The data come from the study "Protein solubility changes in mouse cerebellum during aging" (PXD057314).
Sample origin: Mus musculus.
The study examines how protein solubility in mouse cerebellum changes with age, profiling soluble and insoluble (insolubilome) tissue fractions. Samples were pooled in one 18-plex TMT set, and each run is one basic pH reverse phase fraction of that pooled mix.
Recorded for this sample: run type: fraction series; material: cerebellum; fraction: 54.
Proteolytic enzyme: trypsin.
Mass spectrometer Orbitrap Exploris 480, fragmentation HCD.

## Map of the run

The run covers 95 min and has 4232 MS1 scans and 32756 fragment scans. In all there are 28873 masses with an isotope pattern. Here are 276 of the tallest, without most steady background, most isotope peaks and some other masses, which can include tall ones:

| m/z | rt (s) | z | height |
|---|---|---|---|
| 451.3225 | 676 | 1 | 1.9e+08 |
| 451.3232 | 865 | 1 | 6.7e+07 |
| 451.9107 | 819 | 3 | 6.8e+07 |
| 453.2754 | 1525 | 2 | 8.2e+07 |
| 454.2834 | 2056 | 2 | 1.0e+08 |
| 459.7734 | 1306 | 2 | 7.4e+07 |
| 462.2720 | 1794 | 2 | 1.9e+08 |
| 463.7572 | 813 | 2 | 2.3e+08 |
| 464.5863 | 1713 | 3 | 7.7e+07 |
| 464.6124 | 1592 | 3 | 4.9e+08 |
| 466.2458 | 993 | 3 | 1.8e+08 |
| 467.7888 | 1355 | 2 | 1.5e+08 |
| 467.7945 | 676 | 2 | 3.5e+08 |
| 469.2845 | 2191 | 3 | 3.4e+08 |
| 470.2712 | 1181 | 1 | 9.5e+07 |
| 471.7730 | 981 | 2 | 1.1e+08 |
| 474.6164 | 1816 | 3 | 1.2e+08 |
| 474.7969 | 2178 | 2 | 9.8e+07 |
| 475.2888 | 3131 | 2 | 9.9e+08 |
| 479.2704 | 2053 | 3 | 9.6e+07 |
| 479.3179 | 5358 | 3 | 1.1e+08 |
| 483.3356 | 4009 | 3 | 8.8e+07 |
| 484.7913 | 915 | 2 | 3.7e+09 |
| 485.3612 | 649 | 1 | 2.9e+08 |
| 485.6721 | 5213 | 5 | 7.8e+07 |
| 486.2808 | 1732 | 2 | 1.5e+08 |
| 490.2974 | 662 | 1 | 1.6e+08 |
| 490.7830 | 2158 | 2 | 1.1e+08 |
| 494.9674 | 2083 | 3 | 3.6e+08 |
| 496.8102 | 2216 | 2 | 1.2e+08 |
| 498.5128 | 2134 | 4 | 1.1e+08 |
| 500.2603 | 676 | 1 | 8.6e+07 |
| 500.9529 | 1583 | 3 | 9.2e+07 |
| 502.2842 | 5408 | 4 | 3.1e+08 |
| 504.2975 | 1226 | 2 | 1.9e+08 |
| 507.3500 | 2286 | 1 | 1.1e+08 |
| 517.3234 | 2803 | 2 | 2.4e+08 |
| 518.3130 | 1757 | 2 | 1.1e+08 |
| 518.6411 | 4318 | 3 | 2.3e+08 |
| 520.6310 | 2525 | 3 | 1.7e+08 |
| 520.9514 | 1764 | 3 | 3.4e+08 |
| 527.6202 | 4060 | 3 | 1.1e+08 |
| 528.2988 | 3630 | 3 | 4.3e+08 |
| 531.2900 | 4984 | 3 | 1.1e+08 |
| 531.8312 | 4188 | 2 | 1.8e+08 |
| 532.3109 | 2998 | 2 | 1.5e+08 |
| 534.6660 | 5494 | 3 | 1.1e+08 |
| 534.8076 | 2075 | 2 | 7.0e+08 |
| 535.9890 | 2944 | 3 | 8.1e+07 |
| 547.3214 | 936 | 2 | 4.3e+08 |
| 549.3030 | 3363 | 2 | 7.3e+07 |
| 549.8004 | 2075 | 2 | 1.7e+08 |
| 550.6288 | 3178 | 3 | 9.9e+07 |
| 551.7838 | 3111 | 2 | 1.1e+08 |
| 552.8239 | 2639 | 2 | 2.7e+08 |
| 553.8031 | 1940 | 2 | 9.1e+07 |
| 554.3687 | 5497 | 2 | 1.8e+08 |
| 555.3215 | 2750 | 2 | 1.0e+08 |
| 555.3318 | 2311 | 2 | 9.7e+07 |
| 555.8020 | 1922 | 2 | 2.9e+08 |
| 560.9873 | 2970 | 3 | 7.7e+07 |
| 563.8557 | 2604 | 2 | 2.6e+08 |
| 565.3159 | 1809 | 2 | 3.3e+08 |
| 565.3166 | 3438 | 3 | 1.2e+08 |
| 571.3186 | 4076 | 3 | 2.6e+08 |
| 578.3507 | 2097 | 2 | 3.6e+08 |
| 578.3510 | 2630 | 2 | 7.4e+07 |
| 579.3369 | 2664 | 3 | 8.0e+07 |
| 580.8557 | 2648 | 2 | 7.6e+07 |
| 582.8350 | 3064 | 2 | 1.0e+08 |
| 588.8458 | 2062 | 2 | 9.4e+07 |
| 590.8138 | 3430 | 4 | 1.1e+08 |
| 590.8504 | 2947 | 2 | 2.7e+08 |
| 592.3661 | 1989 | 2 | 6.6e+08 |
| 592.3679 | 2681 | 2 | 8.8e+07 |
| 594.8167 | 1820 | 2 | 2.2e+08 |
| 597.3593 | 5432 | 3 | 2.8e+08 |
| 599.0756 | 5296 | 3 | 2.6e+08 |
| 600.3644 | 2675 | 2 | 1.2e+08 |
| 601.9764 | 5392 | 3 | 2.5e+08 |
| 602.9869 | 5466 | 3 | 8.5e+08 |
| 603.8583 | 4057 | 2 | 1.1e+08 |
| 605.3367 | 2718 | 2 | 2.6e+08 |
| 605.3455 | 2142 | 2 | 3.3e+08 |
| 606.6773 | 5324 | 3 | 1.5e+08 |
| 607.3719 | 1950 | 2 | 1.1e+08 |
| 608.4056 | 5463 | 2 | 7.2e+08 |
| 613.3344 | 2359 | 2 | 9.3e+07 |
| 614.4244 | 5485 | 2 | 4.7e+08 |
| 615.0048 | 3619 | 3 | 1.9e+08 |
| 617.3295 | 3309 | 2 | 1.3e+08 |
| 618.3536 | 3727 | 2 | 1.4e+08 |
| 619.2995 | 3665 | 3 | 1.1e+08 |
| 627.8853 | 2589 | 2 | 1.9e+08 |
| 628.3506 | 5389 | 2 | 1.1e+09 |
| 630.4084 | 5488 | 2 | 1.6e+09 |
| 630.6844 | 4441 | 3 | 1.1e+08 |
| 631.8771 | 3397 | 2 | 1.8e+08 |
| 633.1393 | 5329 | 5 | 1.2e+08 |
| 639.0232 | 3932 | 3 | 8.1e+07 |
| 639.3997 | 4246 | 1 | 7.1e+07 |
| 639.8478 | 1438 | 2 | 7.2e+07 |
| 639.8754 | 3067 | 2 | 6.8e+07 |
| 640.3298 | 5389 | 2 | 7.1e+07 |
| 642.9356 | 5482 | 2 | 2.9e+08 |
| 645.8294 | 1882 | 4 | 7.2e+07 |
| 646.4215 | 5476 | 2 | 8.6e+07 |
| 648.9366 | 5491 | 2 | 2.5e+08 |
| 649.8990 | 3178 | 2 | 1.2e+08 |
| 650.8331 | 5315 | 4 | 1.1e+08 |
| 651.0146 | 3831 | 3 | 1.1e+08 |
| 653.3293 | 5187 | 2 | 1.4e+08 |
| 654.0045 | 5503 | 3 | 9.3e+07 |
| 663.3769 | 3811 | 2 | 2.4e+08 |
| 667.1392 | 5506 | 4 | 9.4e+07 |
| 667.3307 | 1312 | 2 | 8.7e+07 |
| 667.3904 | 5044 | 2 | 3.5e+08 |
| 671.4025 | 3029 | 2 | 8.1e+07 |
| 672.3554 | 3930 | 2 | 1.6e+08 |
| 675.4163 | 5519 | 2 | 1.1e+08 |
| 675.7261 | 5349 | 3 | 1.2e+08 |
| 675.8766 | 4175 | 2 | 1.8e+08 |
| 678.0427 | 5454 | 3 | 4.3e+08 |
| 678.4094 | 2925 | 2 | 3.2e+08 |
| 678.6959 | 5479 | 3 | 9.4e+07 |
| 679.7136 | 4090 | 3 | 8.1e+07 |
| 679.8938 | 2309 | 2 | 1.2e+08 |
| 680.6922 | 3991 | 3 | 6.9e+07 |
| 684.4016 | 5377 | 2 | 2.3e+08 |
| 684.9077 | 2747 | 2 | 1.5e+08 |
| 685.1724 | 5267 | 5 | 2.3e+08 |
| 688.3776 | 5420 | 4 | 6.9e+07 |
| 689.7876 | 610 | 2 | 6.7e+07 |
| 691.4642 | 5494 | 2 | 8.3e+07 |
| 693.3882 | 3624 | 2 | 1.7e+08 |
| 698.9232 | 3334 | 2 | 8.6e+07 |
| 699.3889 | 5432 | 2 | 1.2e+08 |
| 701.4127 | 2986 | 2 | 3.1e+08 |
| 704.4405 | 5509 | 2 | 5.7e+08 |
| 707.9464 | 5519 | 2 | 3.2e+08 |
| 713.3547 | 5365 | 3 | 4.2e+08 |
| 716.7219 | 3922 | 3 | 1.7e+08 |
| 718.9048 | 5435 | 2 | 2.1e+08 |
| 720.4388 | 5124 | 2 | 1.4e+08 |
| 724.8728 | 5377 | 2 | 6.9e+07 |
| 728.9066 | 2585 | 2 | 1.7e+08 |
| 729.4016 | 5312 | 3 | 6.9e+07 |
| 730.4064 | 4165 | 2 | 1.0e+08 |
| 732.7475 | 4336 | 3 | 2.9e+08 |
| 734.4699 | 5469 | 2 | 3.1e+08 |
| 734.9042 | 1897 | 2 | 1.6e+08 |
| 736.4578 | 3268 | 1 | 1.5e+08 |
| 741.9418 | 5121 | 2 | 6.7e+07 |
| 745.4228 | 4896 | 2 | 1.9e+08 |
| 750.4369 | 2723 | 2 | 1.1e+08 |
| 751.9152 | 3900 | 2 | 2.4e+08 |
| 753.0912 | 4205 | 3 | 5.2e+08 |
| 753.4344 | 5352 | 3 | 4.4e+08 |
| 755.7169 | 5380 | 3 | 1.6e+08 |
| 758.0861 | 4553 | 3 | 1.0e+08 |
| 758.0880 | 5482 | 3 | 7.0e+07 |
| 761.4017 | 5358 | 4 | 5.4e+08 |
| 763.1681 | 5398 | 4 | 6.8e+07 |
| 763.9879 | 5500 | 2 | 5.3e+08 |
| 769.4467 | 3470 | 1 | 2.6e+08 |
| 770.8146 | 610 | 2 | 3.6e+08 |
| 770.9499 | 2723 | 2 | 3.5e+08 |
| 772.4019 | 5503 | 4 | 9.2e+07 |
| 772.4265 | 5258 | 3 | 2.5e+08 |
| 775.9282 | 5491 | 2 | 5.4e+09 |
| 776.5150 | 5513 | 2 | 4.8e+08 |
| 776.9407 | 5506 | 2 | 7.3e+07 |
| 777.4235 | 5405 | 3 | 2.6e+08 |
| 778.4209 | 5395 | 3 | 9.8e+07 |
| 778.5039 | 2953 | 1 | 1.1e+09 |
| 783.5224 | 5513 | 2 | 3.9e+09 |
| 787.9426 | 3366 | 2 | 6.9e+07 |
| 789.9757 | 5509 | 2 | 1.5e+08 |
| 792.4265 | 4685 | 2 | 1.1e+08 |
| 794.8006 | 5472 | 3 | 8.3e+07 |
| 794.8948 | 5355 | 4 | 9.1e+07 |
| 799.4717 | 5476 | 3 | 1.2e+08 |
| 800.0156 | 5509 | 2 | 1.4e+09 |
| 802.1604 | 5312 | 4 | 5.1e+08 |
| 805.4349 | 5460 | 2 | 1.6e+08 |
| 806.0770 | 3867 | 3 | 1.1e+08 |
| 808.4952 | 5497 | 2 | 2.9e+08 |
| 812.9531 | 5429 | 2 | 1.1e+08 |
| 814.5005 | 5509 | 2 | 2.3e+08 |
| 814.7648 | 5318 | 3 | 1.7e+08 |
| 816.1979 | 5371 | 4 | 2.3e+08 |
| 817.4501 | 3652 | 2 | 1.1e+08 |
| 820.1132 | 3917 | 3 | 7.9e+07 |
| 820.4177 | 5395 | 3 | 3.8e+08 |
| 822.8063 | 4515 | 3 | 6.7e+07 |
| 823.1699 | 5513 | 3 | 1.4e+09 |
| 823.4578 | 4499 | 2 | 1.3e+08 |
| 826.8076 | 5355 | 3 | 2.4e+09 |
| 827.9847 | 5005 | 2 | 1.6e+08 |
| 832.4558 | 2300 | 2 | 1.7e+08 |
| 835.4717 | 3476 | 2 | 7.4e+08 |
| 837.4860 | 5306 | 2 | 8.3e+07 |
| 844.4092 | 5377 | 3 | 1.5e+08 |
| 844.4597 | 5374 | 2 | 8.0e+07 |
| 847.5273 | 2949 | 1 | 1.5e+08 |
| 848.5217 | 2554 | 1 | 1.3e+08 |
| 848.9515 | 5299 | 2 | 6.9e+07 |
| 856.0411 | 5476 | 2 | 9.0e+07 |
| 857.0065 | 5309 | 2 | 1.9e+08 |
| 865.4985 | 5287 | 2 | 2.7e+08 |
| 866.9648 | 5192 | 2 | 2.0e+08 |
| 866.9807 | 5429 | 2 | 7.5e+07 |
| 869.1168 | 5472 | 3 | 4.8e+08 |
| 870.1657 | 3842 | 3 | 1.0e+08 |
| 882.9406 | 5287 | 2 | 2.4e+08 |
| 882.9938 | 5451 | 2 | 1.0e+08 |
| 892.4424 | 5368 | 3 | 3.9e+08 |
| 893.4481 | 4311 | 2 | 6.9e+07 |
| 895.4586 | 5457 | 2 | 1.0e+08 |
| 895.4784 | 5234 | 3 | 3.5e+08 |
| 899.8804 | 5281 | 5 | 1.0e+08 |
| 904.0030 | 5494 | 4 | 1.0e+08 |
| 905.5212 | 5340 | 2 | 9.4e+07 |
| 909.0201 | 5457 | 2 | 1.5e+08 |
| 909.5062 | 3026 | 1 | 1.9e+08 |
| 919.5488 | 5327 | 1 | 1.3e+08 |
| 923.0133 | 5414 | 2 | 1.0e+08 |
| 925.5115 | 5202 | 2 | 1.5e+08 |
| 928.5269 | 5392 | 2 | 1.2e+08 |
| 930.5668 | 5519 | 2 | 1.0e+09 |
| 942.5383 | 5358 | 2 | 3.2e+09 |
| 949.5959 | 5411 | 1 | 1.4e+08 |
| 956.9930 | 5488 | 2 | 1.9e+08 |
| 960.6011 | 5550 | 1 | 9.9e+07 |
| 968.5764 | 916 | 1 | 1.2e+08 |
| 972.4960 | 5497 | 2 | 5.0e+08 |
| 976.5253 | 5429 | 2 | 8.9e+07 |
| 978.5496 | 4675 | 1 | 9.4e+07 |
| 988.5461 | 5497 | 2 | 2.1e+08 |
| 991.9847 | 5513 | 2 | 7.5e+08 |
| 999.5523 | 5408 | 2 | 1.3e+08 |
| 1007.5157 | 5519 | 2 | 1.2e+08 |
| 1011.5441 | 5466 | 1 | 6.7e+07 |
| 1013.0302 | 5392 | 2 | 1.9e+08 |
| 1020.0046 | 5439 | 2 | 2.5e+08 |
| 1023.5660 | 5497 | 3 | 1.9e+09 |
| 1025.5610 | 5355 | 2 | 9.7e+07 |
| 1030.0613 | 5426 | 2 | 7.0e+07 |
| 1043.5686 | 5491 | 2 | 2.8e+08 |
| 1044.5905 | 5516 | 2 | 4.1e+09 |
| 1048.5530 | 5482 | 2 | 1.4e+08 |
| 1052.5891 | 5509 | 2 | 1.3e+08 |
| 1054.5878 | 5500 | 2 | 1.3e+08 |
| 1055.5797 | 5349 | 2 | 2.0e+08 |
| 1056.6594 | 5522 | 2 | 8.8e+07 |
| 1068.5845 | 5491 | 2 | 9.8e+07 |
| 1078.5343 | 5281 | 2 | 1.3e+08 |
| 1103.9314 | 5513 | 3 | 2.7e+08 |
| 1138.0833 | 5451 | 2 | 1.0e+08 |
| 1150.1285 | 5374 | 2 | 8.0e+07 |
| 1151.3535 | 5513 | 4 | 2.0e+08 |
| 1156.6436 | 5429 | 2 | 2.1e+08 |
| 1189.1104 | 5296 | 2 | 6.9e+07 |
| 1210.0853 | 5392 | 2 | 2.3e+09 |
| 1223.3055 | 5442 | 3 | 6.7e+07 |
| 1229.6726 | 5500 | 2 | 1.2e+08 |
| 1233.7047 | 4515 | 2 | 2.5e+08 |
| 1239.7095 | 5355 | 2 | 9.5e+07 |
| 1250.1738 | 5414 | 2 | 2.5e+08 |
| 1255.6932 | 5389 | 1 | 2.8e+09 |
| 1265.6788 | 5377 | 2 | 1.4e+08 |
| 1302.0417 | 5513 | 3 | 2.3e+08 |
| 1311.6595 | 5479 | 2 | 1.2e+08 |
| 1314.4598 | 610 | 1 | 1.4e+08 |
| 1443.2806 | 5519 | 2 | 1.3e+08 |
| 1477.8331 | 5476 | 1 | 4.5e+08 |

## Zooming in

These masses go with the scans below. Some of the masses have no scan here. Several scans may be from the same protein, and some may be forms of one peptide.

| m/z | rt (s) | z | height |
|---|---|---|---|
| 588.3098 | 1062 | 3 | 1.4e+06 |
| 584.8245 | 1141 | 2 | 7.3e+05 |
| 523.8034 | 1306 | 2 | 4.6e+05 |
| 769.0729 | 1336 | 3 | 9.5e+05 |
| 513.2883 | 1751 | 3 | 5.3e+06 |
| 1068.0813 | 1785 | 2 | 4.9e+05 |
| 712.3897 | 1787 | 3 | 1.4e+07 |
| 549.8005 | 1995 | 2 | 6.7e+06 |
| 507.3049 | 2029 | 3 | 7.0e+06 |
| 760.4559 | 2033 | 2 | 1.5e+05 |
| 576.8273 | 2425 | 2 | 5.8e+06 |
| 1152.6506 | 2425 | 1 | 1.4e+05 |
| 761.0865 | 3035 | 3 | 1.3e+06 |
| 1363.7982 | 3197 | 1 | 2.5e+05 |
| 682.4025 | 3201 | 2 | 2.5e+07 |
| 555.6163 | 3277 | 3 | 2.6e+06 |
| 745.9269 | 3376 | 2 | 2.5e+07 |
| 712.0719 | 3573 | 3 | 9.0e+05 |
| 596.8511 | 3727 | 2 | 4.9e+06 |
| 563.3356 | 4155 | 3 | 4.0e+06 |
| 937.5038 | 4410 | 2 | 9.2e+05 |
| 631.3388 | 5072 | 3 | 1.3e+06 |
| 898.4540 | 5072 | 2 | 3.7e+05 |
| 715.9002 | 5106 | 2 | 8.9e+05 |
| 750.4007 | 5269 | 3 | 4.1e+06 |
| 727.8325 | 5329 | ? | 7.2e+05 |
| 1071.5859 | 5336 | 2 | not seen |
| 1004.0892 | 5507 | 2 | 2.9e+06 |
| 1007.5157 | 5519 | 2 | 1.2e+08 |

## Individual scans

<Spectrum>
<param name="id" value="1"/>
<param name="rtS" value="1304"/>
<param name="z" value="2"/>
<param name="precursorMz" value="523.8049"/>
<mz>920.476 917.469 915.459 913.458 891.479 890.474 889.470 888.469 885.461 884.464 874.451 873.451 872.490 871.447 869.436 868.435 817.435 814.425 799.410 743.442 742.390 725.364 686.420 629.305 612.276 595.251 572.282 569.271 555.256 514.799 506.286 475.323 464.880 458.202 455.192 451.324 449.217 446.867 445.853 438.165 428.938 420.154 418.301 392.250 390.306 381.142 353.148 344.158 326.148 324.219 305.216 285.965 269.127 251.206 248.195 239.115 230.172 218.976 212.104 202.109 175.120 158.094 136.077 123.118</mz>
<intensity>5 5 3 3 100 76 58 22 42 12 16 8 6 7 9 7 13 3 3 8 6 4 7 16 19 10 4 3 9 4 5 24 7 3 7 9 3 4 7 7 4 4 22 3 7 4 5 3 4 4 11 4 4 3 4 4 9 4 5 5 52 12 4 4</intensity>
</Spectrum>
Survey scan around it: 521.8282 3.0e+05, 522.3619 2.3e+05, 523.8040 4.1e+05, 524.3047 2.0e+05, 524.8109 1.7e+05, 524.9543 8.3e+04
Shortlist: {"(tmtpro)-LGPNGER": 0.98}
From: Lysine-specific demethylase 3B (Kdm3b, Q6ZPY7)
Peak identities:
ion	m/z
y1	175.12
y5	572.28
y6	629.31
b1	418.30
b2	475.32
b4	686.42
b5	743.44
b6	872.49
y1-NH3	158.09
y3-NH3	344.16
y4-NH3	458.20
y5-NH3	555.26
y6-NH3	612.28
a1	390.31
prec-H2O 2+	514.80
int(GPN)	269.13
int(GPNG)	326.15
tag ion	305.22

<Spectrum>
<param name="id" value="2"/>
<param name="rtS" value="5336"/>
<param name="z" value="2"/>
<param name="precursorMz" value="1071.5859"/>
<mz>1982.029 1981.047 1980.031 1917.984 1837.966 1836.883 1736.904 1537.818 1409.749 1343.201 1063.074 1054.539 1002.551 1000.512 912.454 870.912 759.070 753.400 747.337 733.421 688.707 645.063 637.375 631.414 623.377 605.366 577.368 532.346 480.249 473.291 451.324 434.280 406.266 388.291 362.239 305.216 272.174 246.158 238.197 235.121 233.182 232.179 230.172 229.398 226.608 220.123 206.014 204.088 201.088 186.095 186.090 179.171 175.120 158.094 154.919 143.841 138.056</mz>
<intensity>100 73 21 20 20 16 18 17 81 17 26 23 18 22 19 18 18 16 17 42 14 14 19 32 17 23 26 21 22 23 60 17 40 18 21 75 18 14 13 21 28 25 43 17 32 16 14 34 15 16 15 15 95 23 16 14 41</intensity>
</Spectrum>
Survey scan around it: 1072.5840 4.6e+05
Shortlist: {"(tmtpro)-TAQQPAGLALENVASPDR": 0.90}
From: Junctional cadherin 5-associated protein (Jcad, Q5DTX6)
Peak identities:
ion	m/z
y1	175.12
y9	1000.51
y14	1409.75
y15	1537.82
y17	1736.90
b1	406.27
b3	605.37
b4	733.42
y1-NH3	158.09
a3	577.37
prec-NH3 2+	1063.07
tag ion	305.22

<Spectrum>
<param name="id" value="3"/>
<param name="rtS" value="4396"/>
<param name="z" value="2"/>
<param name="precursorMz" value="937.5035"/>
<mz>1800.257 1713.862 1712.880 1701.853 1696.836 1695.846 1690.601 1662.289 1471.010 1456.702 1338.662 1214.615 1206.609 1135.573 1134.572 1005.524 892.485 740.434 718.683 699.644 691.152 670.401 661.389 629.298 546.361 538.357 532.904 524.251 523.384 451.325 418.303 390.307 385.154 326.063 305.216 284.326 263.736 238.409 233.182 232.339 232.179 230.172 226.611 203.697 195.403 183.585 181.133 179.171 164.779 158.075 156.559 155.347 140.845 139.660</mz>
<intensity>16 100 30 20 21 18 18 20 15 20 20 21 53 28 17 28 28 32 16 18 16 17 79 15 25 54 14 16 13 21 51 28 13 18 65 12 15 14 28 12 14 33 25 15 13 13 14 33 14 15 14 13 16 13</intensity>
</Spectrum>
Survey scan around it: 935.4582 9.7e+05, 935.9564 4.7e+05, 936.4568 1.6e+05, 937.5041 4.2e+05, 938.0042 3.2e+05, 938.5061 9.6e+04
Shortlist: {"(tmtpro)-LQDTENEAMSK(tmtpro)": 0.99}
From: Formin-like protein 2 (Fmnl2, A2APV2)
Peak identities:
ion	m/z
y1	451.33
y2	538.36
y4	740.43
y10	1456.70
b1	418.30
b2	546.36
b3	661.39
b6	1005.52
b7	1134.57
a1	390.31
tag ion	305.22

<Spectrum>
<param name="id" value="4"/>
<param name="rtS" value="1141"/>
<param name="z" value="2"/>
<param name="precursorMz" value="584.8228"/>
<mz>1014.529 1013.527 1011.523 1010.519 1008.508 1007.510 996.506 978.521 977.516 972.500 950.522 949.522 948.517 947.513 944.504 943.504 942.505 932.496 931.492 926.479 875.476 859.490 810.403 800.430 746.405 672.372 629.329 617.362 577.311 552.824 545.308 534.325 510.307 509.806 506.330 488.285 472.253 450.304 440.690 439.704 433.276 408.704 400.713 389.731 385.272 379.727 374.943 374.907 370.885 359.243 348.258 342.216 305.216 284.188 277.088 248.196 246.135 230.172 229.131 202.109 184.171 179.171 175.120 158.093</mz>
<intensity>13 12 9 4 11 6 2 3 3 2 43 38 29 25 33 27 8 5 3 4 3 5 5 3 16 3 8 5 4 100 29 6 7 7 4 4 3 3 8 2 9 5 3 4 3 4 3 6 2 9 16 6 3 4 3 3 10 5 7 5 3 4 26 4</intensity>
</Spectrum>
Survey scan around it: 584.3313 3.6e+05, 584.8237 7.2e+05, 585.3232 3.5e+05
Shortlist: {"(tmtpro)-QTM(ox)ELAR": 0.90}
From: Ubiquilin-4 (Ubqln4, Q99NB8)
Peak identities:
ion	m/z
y1	175.12
y3	359.24
y4	488.29
b1	433.28
b2	534.33
b4	810.40
y1-NH3	158.09
y2-NH3	229.13
y3-NH3	342.22
y6-CH4SO	672.37
b3-CH4SO	617.36
b4-CH4SO	746.41
b5-CH4SO	859.49
a2	506.33
prec-CH4SO 2+	552.82
tag ion	305.22

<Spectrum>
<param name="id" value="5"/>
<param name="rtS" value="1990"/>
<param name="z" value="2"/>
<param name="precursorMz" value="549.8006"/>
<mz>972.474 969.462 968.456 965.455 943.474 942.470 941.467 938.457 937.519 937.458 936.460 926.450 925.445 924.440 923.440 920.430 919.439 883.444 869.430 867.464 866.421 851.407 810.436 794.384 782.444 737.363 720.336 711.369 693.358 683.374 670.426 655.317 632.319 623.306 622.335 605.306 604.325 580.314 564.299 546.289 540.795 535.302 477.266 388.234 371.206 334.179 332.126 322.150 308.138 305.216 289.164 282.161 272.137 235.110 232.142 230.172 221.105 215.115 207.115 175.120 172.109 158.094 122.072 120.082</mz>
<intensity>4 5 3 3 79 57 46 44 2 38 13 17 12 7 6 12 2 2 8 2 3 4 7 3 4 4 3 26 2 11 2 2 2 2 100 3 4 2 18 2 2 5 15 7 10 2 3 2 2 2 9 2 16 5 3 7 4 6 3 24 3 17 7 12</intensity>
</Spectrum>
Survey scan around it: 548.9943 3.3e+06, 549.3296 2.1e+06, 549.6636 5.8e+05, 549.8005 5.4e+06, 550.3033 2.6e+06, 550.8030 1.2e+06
Shortlist: {"(tmtpro)-GDSFVGGR": 0.99}
From: Succinate-semialdehyde dehydrogenase, mitochondrial (Aldh5a1, Q8BWF0)
Peak identities:
ion	m/z
y1	175.12
y2	232.14
y3	289.16
y4	388.23
y5	535.30
y6	622.34
y7	737.36
b2	477.27
b3	564.30
b4	711.37
b5	810.44
b6	867.46
y1-NH3	158.09
y2-NH3	215.12
y3-NH3	272.14
y4-NH3	371.21
y6-H2O	604.33
y6-NH3	605.31
y7-NH3	720.34
b3-H2O	546.29
b4-H2O	693.36
a4	683.37
a5	782.44
prec-H2O 2+	540.80
int(SF-CO)	207.12
int(SF)	235.11
int(SFV)	334.18
Imm-F	120.08
tag ion	305.22

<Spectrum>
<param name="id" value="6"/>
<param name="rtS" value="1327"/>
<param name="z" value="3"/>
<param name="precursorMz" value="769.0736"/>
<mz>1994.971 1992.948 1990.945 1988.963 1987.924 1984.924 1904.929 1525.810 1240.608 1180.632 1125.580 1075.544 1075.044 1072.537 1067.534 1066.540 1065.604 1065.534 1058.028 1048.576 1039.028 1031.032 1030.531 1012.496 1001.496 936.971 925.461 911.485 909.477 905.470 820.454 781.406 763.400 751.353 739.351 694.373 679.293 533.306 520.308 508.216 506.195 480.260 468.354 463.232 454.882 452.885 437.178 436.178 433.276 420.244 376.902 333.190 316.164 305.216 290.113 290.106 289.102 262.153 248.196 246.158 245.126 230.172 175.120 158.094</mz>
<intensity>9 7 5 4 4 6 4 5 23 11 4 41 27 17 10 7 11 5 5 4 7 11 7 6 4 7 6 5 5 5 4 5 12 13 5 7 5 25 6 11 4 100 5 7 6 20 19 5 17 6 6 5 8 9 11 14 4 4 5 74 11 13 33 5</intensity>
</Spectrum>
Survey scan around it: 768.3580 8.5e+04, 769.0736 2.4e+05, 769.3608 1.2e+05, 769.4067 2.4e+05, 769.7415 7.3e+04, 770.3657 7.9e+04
Shortlist: {"(tmtpro)-QSSSSGSSIDQGSK(tmtpro)DAR": 0.99}
From: Spartin (Spart, Q8R1X6)
Peak identities:
ion	m/z
y1	175.12
y2	246.16
y7	1065.60
y7 2+	533.31
y8	1180.63
y16 2+	936.97
b1	433.28
b2	520.31
b4	694.37
b5	781.41
b7	925.46
b8	1012.50
b9	1125.58
b10	1240.61
b15 2+	1030.53
y1-NH3	158.09
y7-NH3	1048.58
prec-NH3 3+	763.40
tag ion	305.22
b15 2+ isotope	1031.03

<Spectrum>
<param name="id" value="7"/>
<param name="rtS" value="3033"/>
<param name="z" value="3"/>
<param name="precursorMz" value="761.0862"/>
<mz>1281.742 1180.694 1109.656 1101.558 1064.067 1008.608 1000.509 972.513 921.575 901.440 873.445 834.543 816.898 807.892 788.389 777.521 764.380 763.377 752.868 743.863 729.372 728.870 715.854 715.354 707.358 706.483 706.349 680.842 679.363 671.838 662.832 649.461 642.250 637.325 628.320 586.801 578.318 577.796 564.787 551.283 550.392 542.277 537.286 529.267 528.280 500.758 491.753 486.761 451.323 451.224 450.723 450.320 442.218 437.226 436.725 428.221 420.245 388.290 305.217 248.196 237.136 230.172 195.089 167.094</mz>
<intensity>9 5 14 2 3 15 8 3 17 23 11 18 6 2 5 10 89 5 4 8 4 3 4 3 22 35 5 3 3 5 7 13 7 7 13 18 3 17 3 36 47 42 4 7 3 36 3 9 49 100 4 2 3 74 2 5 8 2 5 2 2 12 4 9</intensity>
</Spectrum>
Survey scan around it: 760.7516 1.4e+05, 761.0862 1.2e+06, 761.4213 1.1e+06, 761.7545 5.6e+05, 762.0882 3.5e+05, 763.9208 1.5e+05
Shortlist: {"(tmtpro)-DGTEGHVTATSSGAGVVK(tmtpro)": 0.99}
From: Serine/threonine-protein kinase WNK1 (Wnk1, P83741)
Peak identities:
ion	m/z
y1	451.32
y2	550.39
y3	649.46
y4	706.48
y5	777.52
y6	834.54
y7	921.58
y8	1008.61
y9	1109.66
y10	1180.69
y11	1281.74
b1	420.25
b3	578.32
b4	707.36
b5	764.38
b6	901.44
b6 2+	451.22
b7	1000.51
b7 2+	500.76
b8	1101.56
b8 2+	551.28
b9 2+	586.80
b10 2+	637.33
b11 2+	680.84
b13 2+	752.87
b14 2+	788.39
b15 2+	816.90
b6-H2O 2+	442.22
b7-H2O 2+	491.75
b8-H2O 2+	542.28
b9-H2O 2+	577.80
b10-H2O 2+	628.32
b11-H2O 2+	671.84
b12-H2O 2+	715.35
b13-H2O 2+	743.86
b15-H2O 2+	807.89
a4	679.36
a6	873.45
a7	972.51
int(GH-CO)	167.09
int(GH)	195.09
int(HV)	237.14
tag ion	305.22
b12-H2O 2+ isotope	715.85

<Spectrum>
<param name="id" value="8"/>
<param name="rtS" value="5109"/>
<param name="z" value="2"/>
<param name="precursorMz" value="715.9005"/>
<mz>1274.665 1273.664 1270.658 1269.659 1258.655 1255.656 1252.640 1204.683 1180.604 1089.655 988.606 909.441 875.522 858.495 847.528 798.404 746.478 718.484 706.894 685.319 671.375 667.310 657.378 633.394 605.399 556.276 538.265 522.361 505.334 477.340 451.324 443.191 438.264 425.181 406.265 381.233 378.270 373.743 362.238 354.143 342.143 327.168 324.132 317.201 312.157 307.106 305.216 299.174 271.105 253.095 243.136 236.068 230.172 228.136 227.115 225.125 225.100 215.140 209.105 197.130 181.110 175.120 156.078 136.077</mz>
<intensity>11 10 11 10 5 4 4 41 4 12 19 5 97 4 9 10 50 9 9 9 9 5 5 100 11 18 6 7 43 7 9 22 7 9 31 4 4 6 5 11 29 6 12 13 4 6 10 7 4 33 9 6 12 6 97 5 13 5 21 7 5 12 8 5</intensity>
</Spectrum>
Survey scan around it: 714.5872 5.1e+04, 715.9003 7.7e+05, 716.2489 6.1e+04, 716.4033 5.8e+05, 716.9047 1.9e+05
Shortlist: {"(tmtpro)-TVQLELTDHA": 0.99}
From: ICOS ligand (Icoslg, Q9JHJ8)
Peak identities:
ion	m/z
y2	227.12
y3	342.14
y4	443.19
y5	556.28
y6	685.32
y7	798.40
b1	406.27
b2	505.33
b3	633.39
b4	746.48
b5	875.52
b6	988.61
b7	1089.66
b8	1204.68
b9 2+	671.38
y2-H2O	209.11
y3-H2O	324.13
y4-H2O	425.18
y5-H2O	538.27
y6-H2O	667.31
y8-NH3	909.44
b5-NH3	858.50
a1	378.27
a2	477.34
a3	605.40
a4	718.48
a5	847.53
prec-H2O 2+	706.89
int(LT-H2O)	197.13
int(LT)	215.14
int(DH-CO)	225.10
int(LE-H2O)	225.13
int(VQ)	228.14
int(LE)	243.14
int(DH)	253.10
int(TDH)	354.14
tag ion	305.22

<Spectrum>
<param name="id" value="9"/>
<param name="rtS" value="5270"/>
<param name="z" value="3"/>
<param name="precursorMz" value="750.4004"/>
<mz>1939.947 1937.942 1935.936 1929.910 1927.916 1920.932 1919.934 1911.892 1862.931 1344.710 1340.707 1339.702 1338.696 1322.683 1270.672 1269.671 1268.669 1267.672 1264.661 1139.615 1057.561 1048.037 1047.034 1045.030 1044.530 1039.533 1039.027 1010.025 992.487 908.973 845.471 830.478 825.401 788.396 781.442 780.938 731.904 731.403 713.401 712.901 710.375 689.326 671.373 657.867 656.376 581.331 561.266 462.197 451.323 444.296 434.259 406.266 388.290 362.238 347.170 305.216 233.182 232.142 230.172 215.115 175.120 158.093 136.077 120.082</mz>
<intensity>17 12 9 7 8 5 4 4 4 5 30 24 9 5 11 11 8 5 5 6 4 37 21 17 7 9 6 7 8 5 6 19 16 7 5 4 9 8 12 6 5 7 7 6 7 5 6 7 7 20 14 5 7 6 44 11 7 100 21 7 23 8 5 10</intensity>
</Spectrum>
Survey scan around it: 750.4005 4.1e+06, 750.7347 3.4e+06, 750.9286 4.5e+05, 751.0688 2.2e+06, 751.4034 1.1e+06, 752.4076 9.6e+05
Shortlist: {"(tmtpro)-EFEDK(tmtpro)GFVQVDDGR": 0.99}
From: Arginine--tRNA ligase, cytoplasmic (Rars1, Q9D0I9)
Peak identities:
ion	m/z
y1	175.12
y2	232.14
y3	347.17
y4	462.20
y5	561.27
y6	689.33
y7	788.40
y9	992.49
y10 2+	712.90
b1	434.26
b2	581.33
b3	710.38
b4	825.40
b6 2+	657.87
b7 2+	731.40
b8 2+	780.94
y1-NH3	158.09
y2-NH3	215.12
a1	406.27
Imm-F	120.08
tag ion	305.22
b7 2+ isotope	731.90
b8 2+ isotope	781.44

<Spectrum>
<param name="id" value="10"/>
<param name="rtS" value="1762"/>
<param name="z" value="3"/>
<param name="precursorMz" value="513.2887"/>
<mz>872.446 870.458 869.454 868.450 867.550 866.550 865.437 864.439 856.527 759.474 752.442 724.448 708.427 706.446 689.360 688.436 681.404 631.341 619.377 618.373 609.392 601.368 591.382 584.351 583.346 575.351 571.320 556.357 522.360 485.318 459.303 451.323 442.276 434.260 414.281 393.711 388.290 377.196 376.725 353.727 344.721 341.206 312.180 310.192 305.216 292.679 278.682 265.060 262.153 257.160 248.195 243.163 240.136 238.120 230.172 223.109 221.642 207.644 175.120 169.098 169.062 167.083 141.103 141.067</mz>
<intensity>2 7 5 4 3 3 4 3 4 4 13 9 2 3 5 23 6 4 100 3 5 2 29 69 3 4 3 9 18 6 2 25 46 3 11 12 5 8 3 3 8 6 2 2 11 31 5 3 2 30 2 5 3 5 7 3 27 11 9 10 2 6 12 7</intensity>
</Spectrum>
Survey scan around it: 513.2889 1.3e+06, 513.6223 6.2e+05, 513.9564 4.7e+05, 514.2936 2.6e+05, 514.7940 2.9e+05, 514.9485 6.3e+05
Shortlist: no reliable match

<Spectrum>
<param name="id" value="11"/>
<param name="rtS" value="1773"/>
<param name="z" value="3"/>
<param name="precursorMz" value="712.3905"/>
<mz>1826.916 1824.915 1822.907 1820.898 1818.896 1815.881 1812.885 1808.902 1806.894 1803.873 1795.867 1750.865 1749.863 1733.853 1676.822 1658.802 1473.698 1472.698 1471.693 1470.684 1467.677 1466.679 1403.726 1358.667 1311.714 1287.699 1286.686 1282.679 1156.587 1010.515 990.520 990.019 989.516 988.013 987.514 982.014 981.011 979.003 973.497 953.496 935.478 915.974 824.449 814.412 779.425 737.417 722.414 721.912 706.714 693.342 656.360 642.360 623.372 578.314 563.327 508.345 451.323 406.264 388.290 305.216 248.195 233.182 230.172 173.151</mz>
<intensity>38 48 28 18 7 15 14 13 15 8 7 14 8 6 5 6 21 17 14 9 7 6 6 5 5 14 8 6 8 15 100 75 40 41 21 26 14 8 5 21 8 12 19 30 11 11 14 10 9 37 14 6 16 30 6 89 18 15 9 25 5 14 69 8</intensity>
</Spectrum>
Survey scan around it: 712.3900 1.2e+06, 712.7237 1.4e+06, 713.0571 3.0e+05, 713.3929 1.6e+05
Shortlist: {"(tmtpro)-TGDDK(tmtpro)GESNDGK(tmtpro)": 0.99}
From: Tyrosine-protein phosphatase non-receptor type 11 (Ptpn11, P35235)
Peak identities:
ion	m/z
y1	451.32
y2	508.35
y3	623.37
y4	737.42
y5	824.45
y6	953.50
y7	1010.52
y8 2+	721.91
y9 2+	779.43
b1	406.26
b3	578.31
b4	693.34
b5 2+	563.33
b7	1311.71
b7 2+	656.36
b10 2+	814.41
y6-H2O	935.48
prec-NH3 3+	706.71
tag ion	305.22
y8 2+ isotope	722.41

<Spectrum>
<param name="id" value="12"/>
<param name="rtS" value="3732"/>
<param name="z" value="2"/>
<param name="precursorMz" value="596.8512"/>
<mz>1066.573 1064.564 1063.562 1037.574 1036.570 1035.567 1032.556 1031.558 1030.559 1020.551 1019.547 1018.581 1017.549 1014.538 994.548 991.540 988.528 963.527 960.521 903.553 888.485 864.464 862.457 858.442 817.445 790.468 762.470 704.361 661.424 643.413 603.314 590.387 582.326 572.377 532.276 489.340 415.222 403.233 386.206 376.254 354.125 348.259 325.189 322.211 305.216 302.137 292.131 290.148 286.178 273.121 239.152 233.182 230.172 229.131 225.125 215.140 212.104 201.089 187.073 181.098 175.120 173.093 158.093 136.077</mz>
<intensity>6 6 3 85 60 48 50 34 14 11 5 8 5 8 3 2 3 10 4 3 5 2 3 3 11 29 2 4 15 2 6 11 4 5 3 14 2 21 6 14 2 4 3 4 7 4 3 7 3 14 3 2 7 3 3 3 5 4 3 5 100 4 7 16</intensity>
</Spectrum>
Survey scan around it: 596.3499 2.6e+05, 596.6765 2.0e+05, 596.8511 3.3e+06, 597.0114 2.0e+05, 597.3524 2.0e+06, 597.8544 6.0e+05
Shortlist: {"(tmtpro)-ALTAEIDR": 0.99}
From: Arginine--tRNA ligase, cytoplasmic (Rars1, Q9D0I9)
Peak identities:
ion	m/z
y1	175.12
y2	290.15
y3	403.23
y4	532.28
y5	603.31
y6	704.36
y7	817.45
b1	376.25
b2	489.34
b3	590.39
b4	661.42
b5	790.47
b6	903.55
b7	1018.58
y1-NH3	158.09
y2-NH3	273.12
y3-NH3	386.21
b3-H2O	572.38
b4-H2O	643.41
a1	348.26
a5	762.47
int(LTA)	286.18
int(TAE)	302.14
int(LTAE)	415.22
tag ion	305.22

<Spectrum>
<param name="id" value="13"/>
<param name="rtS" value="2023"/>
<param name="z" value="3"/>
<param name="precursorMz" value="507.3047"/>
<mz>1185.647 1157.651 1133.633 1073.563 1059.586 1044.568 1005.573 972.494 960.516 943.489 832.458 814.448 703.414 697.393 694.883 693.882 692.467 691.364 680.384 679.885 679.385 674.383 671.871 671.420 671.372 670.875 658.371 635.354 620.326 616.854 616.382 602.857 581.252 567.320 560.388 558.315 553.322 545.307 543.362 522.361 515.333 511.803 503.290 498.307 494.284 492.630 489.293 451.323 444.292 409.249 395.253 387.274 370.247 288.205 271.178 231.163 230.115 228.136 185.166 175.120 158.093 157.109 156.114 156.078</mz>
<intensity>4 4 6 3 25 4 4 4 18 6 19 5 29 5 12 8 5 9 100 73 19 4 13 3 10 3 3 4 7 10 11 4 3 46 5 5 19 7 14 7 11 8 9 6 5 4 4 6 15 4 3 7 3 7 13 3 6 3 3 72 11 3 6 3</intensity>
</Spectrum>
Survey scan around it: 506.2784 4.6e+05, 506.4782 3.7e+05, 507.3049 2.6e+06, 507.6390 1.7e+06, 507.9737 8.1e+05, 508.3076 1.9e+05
Shortlist: {"(tmtpro)-RVQESTQVLR": 0.99}
From: Formin-like protein 2 (Fmnl2, A2APV2) (or a close relative)
Peak identities:
ion	m/z
y1	175.12
y2	288.21
y3	387.27
y4	515.33
y5	616.38
y6	703.41
y7	832.46
y8	960.52
y9	1059.59
b1 2+	231.16
b2	560.39
b4 2+	409.25
b6	1005.57
b6 2+	503.29
b7	1133.63
b7 2+	567.32
b8 2+	616.85
y1-H2O	157.11
y1-NH3	158.09
y2-NH3	271.18
y3-NH3	370.25
y4-NH3	498.31
y7-H2O	814.45
y8-NH3	943.49
b2-NH3	543.36
b3-NH3	671.42
b6-H2O 2+	494.28
b7-H2O 2+	558.32
int(VQ)	228.14
int(TQ)	230.12

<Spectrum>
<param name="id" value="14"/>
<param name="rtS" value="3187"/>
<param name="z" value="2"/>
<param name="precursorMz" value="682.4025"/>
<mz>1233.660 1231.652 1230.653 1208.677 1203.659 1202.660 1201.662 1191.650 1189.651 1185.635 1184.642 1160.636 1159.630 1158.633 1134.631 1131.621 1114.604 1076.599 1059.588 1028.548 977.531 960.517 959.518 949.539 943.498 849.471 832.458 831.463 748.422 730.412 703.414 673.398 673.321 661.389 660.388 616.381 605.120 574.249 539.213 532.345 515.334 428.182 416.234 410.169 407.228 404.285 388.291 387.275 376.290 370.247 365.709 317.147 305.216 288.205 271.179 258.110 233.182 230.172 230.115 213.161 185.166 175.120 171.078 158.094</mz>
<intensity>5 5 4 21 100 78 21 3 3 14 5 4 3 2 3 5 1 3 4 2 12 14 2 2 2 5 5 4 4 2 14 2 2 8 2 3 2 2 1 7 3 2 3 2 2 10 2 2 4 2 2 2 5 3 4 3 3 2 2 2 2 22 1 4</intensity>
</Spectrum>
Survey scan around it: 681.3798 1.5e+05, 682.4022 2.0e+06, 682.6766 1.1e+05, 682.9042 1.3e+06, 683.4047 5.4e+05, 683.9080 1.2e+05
Relative to scan 13, the neutral mass is about 156.10 Da lighter. Recurring here: scan 13's y1, y2, y3, y4, y5, y6, y7 and y8. Moved by the same mass: scan 13's b2 to 404.29 (b1 here), b6 to 849.47 (b5 here), b7 to 977.53 (b6 here).
Shortlist: {"(tmtpro)-VQESTQVLR": 0.99}
From: Formin-like protein 2 (Fmnl2, A2APV2) (or a close relative)
Peak identities:
ion	m/z
y1	175.12
y2	288.21
y3	387.28
y4	515.33
y5	616.38
y6	703.41
y7	832.46
y8	960.52
b1	404.29
b2	532.35
b3	661.39
b4	748.42
b5	849.47
b6	977.53
b7	1076.60
y1-NH3	158.09
y2-NH3	271.18
y3-NH3	370.25
y8-NH3	943.50
b4-H2O	730.41
b5-H2O	831.46
b6-H2O	959.52
a1	376.29
a6	949.54
prec-H2O 2+	673.40
int(STQ)	317.15
tag ion	305.22

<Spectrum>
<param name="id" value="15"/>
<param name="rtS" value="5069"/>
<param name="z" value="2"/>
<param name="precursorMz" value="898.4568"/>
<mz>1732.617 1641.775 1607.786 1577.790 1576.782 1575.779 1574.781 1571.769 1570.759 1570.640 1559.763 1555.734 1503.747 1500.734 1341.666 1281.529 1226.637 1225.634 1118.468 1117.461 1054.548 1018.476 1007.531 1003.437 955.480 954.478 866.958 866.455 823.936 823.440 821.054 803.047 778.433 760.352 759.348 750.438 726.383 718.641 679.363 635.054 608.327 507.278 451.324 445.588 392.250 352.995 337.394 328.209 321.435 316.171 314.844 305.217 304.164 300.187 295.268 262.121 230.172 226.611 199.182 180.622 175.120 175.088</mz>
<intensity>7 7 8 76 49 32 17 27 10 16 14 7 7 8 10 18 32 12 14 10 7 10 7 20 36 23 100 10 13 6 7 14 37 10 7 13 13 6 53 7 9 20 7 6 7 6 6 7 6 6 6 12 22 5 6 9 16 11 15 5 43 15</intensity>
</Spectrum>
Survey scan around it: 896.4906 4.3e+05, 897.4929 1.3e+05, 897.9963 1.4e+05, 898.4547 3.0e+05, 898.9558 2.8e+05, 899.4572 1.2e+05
Shortlist: {"(tmtpro)-SDTAVPM(ox)PLMEER": 0.65, "(tmtpro)-SDTAVPMPLM(ox)EER": 0.30}
From: Queuosine 5'-phosphate N-glycosylase/hydrolase (QNG1, G3X8U3)
Peak identities (best match):
ion	m/z
y1	175.12
y2	304.16
y8	1018.48
b1	392.25
b2	507.28
b3	608.33
b4	679.36
b5	778.43
y8-CH4SO	954.48
y11-CH4SO	1225.63
a5	750.44
prec-CH4SO 2+	866.46
tag ion	305.22

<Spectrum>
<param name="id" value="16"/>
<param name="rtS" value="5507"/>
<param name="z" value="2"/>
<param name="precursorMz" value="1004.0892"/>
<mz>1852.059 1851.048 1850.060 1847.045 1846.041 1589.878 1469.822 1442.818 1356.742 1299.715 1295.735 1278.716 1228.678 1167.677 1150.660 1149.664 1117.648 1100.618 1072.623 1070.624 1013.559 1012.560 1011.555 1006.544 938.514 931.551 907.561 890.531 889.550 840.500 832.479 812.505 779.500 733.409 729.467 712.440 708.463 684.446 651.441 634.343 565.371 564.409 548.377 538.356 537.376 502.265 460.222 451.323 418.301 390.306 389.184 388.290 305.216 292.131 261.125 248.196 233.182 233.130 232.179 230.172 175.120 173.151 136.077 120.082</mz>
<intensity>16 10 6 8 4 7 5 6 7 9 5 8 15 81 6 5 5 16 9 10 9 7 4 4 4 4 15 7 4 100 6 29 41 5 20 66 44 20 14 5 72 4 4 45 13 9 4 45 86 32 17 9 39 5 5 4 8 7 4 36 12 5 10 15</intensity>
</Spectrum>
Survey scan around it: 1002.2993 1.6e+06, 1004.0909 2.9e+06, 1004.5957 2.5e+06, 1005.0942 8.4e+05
Shortlist: {"(tmtpro)-LFFQPYQAGLSK(tmtpro)": 0.99}
From: Ubiquitin-like modifier-activating enzyme 5 (Uba5, Q8VE47)
Peak identities:
ion	m/z
y1	451.32
y2	538.36
y3	651.44
y4	708.46
y5	779.50
y6	907.56
y7	1070.62
y8	1167.68
y9	1295.74
y10	1442.82
y11	1589.88
b1	418.30
b2	565.37
b3	712.44
b4	840.50
b6	1100.62
b7	1228.68
b8	1299.72
b9	1356.74
b10	1469.82
y6-H2O	889.55
y6-NH3	890.53
y8-H2O	1149.66
y8-NH3	1150.66
y9-NH3	1278.72
a1	390.31
a2	537.38
a3	684.45
a4	812.51
a6	1072.62
int(PY-CO)	233.13
int(PY)	261.13
int(YQ)	292.13
int(QPY)	389.18
int(PYQA)	460.22
Imm-F	120.08
Imm-Y	136.08
tag ion	305.22

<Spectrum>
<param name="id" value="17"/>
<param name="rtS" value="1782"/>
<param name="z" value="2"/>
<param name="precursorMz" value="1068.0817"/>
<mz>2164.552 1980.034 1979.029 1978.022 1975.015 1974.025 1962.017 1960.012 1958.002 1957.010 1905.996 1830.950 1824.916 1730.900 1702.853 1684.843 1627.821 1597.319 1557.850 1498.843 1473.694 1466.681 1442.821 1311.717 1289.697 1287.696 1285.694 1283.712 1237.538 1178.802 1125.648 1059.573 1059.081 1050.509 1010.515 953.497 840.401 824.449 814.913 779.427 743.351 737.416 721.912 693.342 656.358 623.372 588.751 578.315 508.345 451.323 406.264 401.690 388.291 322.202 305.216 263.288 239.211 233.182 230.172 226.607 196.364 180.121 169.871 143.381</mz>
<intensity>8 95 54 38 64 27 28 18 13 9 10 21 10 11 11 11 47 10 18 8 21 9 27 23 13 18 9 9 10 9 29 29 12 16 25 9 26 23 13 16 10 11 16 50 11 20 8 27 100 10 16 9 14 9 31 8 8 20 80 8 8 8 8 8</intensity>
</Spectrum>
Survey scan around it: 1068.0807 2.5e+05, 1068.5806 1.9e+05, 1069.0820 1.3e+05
Same neutral mass as scan 11, in a different charge state and at about the same time. Shared peaks include that scan's y2, y3, y4, y5, y6, y7, y8 2+ and y9 2+.
Shortlist: {"(tmtpro)-TGDDK(tmtpro)GESNDGK(tmtpro)": 0.99}
From: Tyrosine-protein phosphatase non-receptor type 11 (Ptpn11, P35235)
Peak identities:
ion	m/z
y1	451.32
y2	508.35
y3	623.37
y4	737.42
y5	824.45
y6	953.50
y7	1010.52
y8	1442.82
y8 2+	721.91
y9	1557.85
y9 2+	779.43
b1	406.26
b3	578.32
b4	693.34
b5	1125.65
b7	1311.72
b7 2+	656.36
b10	1627.82
b11	1684.84
a7	1283.71
prec-H2O 2+	1059.08
prec-NH3 2+	1059.57
tag ion	305.22

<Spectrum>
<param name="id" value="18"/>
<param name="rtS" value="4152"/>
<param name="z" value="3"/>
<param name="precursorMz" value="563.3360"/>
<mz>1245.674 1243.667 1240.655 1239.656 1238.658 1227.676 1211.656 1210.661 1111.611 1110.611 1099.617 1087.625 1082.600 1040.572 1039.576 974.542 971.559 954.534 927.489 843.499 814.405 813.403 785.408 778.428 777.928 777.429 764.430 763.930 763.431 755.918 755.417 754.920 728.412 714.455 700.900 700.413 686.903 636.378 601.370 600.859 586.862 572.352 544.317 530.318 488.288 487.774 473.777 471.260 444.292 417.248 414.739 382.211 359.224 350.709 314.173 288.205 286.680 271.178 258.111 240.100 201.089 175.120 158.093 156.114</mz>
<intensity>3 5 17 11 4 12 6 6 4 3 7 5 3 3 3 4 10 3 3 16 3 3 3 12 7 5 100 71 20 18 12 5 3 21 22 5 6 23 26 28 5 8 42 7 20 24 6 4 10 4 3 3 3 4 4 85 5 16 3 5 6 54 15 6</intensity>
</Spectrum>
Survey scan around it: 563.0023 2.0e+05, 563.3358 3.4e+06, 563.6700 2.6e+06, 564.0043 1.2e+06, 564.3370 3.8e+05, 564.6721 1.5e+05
Shortlist: {"(tmtpro)-RQQQELIAELR": 0.99}
From: Formin-like protein 2 (Fmnl2, A2APV2)
Peak identities:
ion	m/z
y1	175.12
y2	288.21
y3	417.25
y4	488.29
y5	601.37
y6	714.46
y7	843.50
y8	971.56
y9	1099.62
y10	1227.68
b3 2+	359.22
b5	974.54
b5 2+	487.77
b6	1087.63
b6 2+	544.32
b7 2+	600.86
b8 2+	636.38
b9 2+	700.90
y1-NH3	158.09
y2-NH3	271.18
y4-NH3	471.26
y8-NH3	954.53
y9-NH3	1082.60
y10-NH3	1210.66
b2-NH3	572.35
b2-NH3 2+	286.68
b3-NH3	700.41
b3-NH3 2+	350.71
b4-NH3 2+	414.74
int(AE)	201.09
int(QE-H2O)	240.10
int(QE)	258.11
int(IAE)	314.17
y10-NH3 isotope	1211.66

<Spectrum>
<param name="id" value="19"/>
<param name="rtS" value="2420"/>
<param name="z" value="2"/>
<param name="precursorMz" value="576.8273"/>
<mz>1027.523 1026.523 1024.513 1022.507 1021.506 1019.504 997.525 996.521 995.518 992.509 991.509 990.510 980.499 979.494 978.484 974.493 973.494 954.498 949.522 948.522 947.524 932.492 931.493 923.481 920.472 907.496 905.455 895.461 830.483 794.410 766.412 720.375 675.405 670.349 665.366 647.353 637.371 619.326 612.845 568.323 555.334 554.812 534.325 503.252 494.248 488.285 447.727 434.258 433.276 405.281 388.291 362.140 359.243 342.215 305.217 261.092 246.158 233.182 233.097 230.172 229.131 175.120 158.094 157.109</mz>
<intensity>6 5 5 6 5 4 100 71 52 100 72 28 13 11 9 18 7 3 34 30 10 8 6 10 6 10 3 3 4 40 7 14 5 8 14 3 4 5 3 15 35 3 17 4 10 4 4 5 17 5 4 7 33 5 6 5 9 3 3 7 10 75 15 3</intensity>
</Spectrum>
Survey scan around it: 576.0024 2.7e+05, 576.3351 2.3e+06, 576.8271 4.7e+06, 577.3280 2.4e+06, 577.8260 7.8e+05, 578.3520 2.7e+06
Relative to scan 4, the neutral mass is about 15.99 Da lighter. Shared peaks include scan 4's b1, b2, y1, y3 and y4. Moved by the same mass: scan 4's b4 to 794.41.
Shortlist: {"(tmtpro)-QTMELAR": 0.99}
From: Ubiquilin-4 (Ubqln4, Q99NB8)
Peak identities:
ion	m/z
y1	175.12
y2	246.16
y3	359.24
y4	488.29
y5	619.33
y6	720.38
b1	433.28
b2	534.33
b3	665.37
b4	794.41
b5	907.50
y1-H2O	157.11
y1-NH3	158.09
y2-NH3	229.13
y3-NH3	342.22
b3-H2O	647.35
a1	405.28
a3	637.37
a4	766.41
int(TME)	362.14
tag ion	305.22

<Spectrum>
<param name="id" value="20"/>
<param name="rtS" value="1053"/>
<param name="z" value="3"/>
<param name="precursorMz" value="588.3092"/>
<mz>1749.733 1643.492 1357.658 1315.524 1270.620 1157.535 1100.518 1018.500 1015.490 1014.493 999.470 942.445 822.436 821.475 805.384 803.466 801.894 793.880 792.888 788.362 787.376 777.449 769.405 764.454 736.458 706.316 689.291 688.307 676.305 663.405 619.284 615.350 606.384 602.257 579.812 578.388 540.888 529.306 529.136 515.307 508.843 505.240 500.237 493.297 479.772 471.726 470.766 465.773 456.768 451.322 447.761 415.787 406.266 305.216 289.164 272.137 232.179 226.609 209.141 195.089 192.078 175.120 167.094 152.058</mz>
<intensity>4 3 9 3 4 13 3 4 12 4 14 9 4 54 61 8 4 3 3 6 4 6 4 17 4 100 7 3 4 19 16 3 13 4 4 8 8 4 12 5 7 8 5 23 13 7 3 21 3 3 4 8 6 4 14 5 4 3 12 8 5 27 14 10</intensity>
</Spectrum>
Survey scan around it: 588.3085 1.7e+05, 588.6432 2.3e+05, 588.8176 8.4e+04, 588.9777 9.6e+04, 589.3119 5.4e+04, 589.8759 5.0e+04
Shortlist: {"(tmtpro)-TSLGTGHVSNSENR": 0.99}
From: Junctional cadherin 5-associated protein (Jcad, Q5DTX6)
Peak identities:
ion	m/z
y1	175.12
y2	289.16
y4	505.24
y5	619.28
y6	706.32
y7	805.38
y8	942.45
y8 2+	471.73
y9	999.47
y9 2+	500.24
y10	1100.52
y11	1157.54
y12	1270.62
y13	1357.66
b1	406.27
b2	493.30
b3	606.38
b4	663.41
b5	764.45
b6	821.48
b7 2+	479.77
b8 2+	529.31
y2-NH3	272.14
y5-NH3	602.26
y6-H2O	688.31
y6-NH3	689.29
y7-H2O	787.38
y7-NH3	788.36
b6-H2O	803.47
b7-H2O 2+	470.77
a3	578.39
a5	736.46
int(GH-CO)	167.09
int(GH)	195.09
tag ion	305.22

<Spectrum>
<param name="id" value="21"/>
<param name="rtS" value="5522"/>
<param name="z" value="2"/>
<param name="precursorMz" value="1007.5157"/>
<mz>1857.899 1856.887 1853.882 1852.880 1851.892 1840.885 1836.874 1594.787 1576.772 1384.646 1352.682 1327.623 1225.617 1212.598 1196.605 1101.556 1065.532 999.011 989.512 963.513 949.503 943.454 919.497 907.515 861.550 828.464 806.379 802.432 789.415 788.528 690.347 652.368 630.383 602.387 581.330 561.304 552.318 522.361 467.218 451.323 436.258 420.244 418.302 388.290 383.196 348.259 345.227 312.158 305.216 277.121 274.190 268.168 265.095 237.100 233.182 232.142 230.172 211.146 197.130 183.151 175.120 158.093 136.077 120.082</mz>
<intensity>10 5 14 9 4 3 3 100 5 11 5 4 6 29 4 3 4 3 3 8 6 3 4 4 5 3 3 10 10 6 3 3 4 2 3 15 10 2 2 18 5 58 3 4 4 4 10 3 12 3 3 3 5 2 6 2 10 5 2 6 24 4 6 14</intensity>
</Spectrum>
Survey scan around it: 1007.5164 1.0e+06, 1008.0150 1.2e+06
Shortlist: {"(tmtpro)-DPLGDFFEVESELGR": 0.99}
From: Calcium/calmodulin-dependent protein kinase type IV (Camk4, P08414)
Peak identities:
ion	m/z
y1	175.12
y2	232.14
y3	345.23
y5	561.30
y6	690.35
y7	789.42
y9	1065.53
y10	1212.60
y11	1327.62
y12	1384.65
y14	1594.79
b1	420.24
b3	630.38
b5	802.43
b6	949.50
b8	1225.62
y1-NH3	158.09
y14-H2O	1576.77
a3	602.39
prec-NH3 2+	999.01
int(PL-CO)	183.15
int(PL)	211.15
int(PLG)	268.17
int(FE)	277.12
int(PLGD)	383.20
Imm-F	120.08
tag ion	305.22

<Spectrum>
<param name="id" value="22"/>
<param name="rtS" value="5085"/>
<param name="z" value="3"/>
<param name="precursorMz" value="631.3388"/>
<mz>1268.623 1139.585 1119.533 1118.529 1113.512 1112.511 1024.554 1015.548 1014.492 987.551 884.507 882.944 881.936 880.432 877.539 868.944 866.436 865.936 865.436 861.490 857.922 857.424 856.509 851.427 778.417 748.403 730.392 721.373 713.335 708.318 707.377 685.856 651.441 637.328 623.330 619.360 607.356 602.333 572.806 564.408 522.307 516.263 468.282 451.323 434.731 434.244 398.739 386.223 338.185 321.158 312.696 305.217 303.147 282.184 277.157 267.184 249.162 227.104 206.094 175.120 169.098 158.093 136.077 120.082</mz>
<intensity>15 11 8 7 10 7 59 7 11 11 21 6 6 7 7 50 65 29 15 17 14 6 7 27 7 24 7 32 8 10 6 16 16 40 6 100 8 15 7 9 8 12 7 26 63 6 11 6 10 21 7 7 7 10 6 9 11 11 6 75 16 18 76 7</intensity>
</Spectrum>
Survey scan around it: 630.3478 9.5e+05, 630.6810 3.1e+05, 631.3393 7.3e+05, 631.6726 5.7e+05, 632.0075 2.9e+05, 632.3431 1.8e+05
Shortlist: {"(tmtpro)-YREDYIEPALYR": 0.99}
From: Lysine-specific demethylase 4A (Kdm4a, Q8BW72)
Peak identities:
ion	m/z
y1	175.12
y2	338.19
y4	522.31
y5	619.36
y6	748.40
y7	861.49
y8	1024.55
y9	1139.59
y10	1268.62
b1	468.28
b2 2+	312.70
b4 2+	434.73
b5 2+	516.26
b6 2+	572.81
b7 2+	637.33
b8 2+	685.86
b9 2+	721.37
y1-NH3	158.09
y2-NH3	321.16
y3-NH3	434.24
y5-NH3	602.33
y6-H2O	730.39
b2-NH3	607.36
b4-NH3	851.43
b5-NH3	1014.49
int(PA)	169.10
int(EP)	227.10
int(YI-CO)	249.16
int(YI)	277.16
int(PAL)	282.18
Imm-Y	136.08
tag ion	305.22

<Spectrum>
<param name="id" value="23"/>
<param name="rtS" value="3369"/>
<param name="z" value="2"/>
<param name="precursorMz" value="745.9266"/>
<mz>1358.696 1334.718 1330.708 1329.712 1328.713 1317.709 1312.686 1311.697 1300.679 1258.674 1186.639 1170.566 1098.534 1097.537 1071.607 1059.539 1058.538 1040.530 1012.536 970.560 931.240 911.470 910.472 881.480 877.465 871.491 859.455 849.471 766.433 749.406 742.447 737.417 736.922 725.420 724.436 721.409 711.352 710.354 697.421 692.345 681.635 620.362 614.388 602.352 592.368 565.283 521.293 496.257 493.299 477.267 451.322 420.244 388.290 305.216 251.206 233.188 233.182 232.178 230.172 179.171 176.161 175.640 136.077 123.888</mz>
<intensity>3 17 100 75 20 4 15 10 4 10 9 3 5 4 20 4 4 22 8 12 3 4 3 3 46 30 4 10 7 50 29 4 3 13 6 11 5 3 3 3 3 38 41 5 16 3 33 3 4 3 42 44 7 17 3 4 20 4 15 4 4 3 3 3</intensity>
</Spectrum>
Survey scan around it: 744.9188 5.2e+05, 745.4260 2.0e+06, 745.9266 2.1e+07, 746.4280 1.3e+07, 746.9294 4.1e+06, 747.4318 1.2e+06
Shortlist: {"(tmtpro)-DTVEQYK(tmtpro)": 0.99}
From: Unconventional myosin-Id (Myo1d, Q5SYD0)
Peak identities:
ion	m/z
y1	451.32
y2	614.39
y3	742.45
y4	871.49
y5	970.56
y6	1071.61
b1	420.24
b2	521.29
b3	620.36
b4	749.41
b5	877.47
b6	1040.53
y3-H2O	724.44
y3-NH3	725.42
y5-NH3 2+	477.27
b3-H2O	602.35
b5-H2O	859.46
a2	493.30
a3	592.37
a4	721.41
a5	849.47
a6	1012.54
prec-H2O 2+	736.92
prec-NH3 2+	737.42
Imm-Y	136.08
tag ion	305.22

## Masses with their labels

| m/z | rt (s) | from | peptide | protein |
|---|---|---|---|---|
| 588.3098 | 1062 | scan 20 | (tmtpro)-TSLGTGHVSNSENR | Jcad |
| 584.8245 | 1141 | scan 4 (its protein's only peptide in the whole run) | (tmtpro)-QTM(ox)ELAR | Ubqln4 (rests on one peptide) |
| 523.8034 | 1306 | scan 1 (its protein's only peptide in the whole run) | (tmtpro)-LGPNGER | Kdm3b (rests on one peptide) |
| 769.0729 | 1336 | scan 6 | (tmtpro)-QSSSSGSSIDQGSK(tmtpro)DAR | Spart |
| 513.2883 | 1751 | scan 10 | unassigned | - |
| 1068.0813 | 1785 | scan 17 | (tmtpro)-TGDDK(tmtpro)GESNDGK(tmtpro) | Ptpn11 |
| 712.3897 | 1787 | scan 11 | (tmtpro)-TGDDK(tmtpro)GESNDGK(tmtpro) | Ptpn11 |
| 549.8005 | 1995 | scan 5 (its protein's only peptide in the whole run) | (tmtpro)-GDSFVGGR | Aldh5a1 (rests on one peptide) |
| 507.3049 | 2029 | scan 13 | (tmtpro)-RVQESTQVLR | Fmnl2 (or a close relative) |
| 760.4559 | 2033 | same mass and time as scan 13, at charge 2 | (tmtpro)-RVQESTQVLR | Fmnl2 (or a close relative) |
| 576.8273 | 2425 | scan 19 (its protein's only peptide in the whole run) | (tmtpro)-QTMELAR | Ubqln4 (rests on one peptide) |
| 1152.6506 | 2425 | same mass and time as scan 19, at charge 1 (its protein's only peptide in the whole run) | (tmtpro)-QTMELAR | Ubqln4 (rests on one peptide) |
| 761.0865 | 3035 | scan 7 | (tmtpro)-DGTEGHVTATSSGAGVVK(tmtpro) | Wnk1 |
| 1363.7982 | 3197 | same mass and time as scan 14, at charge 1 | (tmtpro)-VQESTQVLR | Fmnl2 (or a close relative) |
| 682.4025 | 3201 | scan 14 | (tmtpro)-VQESTQVLR | Fmnl2 (or a close relative) |
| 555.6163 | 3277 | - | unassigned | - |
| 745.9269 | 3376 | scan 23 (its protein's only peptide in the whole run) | (tmtpro)-DTVEQYK(tmtpro) | Myo1d (rests on one peptide) |
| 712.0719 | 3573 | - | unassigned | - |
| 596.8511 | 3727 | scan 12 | (tmtpro)-ALTAEIDR | Rars1 |
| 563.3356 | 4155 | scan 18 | (tmtpro)-RQQQELIAELR | Fmnl2 |
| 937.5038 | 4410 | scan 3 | (tmtpro)-LQDTENEAMSK(tmtpro) | Fmnl2 |
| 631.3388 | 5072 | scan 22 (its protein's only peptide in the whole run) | (tmtpro)-YREDYIEPALYR | Kdm4a (rests on one peptide) |
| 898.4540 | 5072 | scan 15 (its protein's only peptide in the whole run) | (tmtpro)-SDTAVPM(ox)PLMEER (site uncertain) | QNG1 (rests on one peptide) |
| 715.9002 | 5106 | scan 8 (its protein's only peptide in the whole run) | (tmtpro)-TVQLELTDHA | Icoslg (rests on one peptide) |
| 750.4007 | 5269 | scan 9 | (tmtpro)-EFEDK(tmtpro)GFVQVDDGR | Rars1 |
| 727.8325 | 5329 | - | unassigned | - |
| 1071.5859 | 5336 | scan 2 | (tmtpro)-TAQQPAGLALENVASPDR | Jcad |
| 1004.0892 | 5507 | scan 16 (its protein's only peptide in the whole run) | (tmtpro)-LFFQPYQAGLSK(tmtpro) | Uba5 (rests on one peptide) |
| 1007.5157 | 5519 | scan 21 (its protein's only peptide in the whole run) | (tmtpro)-DPLGDFFEVESELGR | Camk4 (rests on one peptide) |

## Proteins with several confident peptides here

- Scans 2 and 20: 2 peptides of Junctional cadherin 5-associated protein (Jcad, Q5DTX6). These scans cover residues 59-72 and 874-891 of its 1320 residues.
- Scans 3, 13, 14 and 18: 4 peptides of Formin-like protein 2 (Fmnl2, A2APV2). These scans cover residues 99-108, 409-419 and 1022-1032 of its 1086 residues. 2 of the peptides could also come from a close relative.
- Scans 9 and 12: 2 peptides of Arginine--tRNA ligase, cytoplasmic (Rars1, Q9D0I9). These scans cover residues 21-28 and 348-361 of its 660 residues.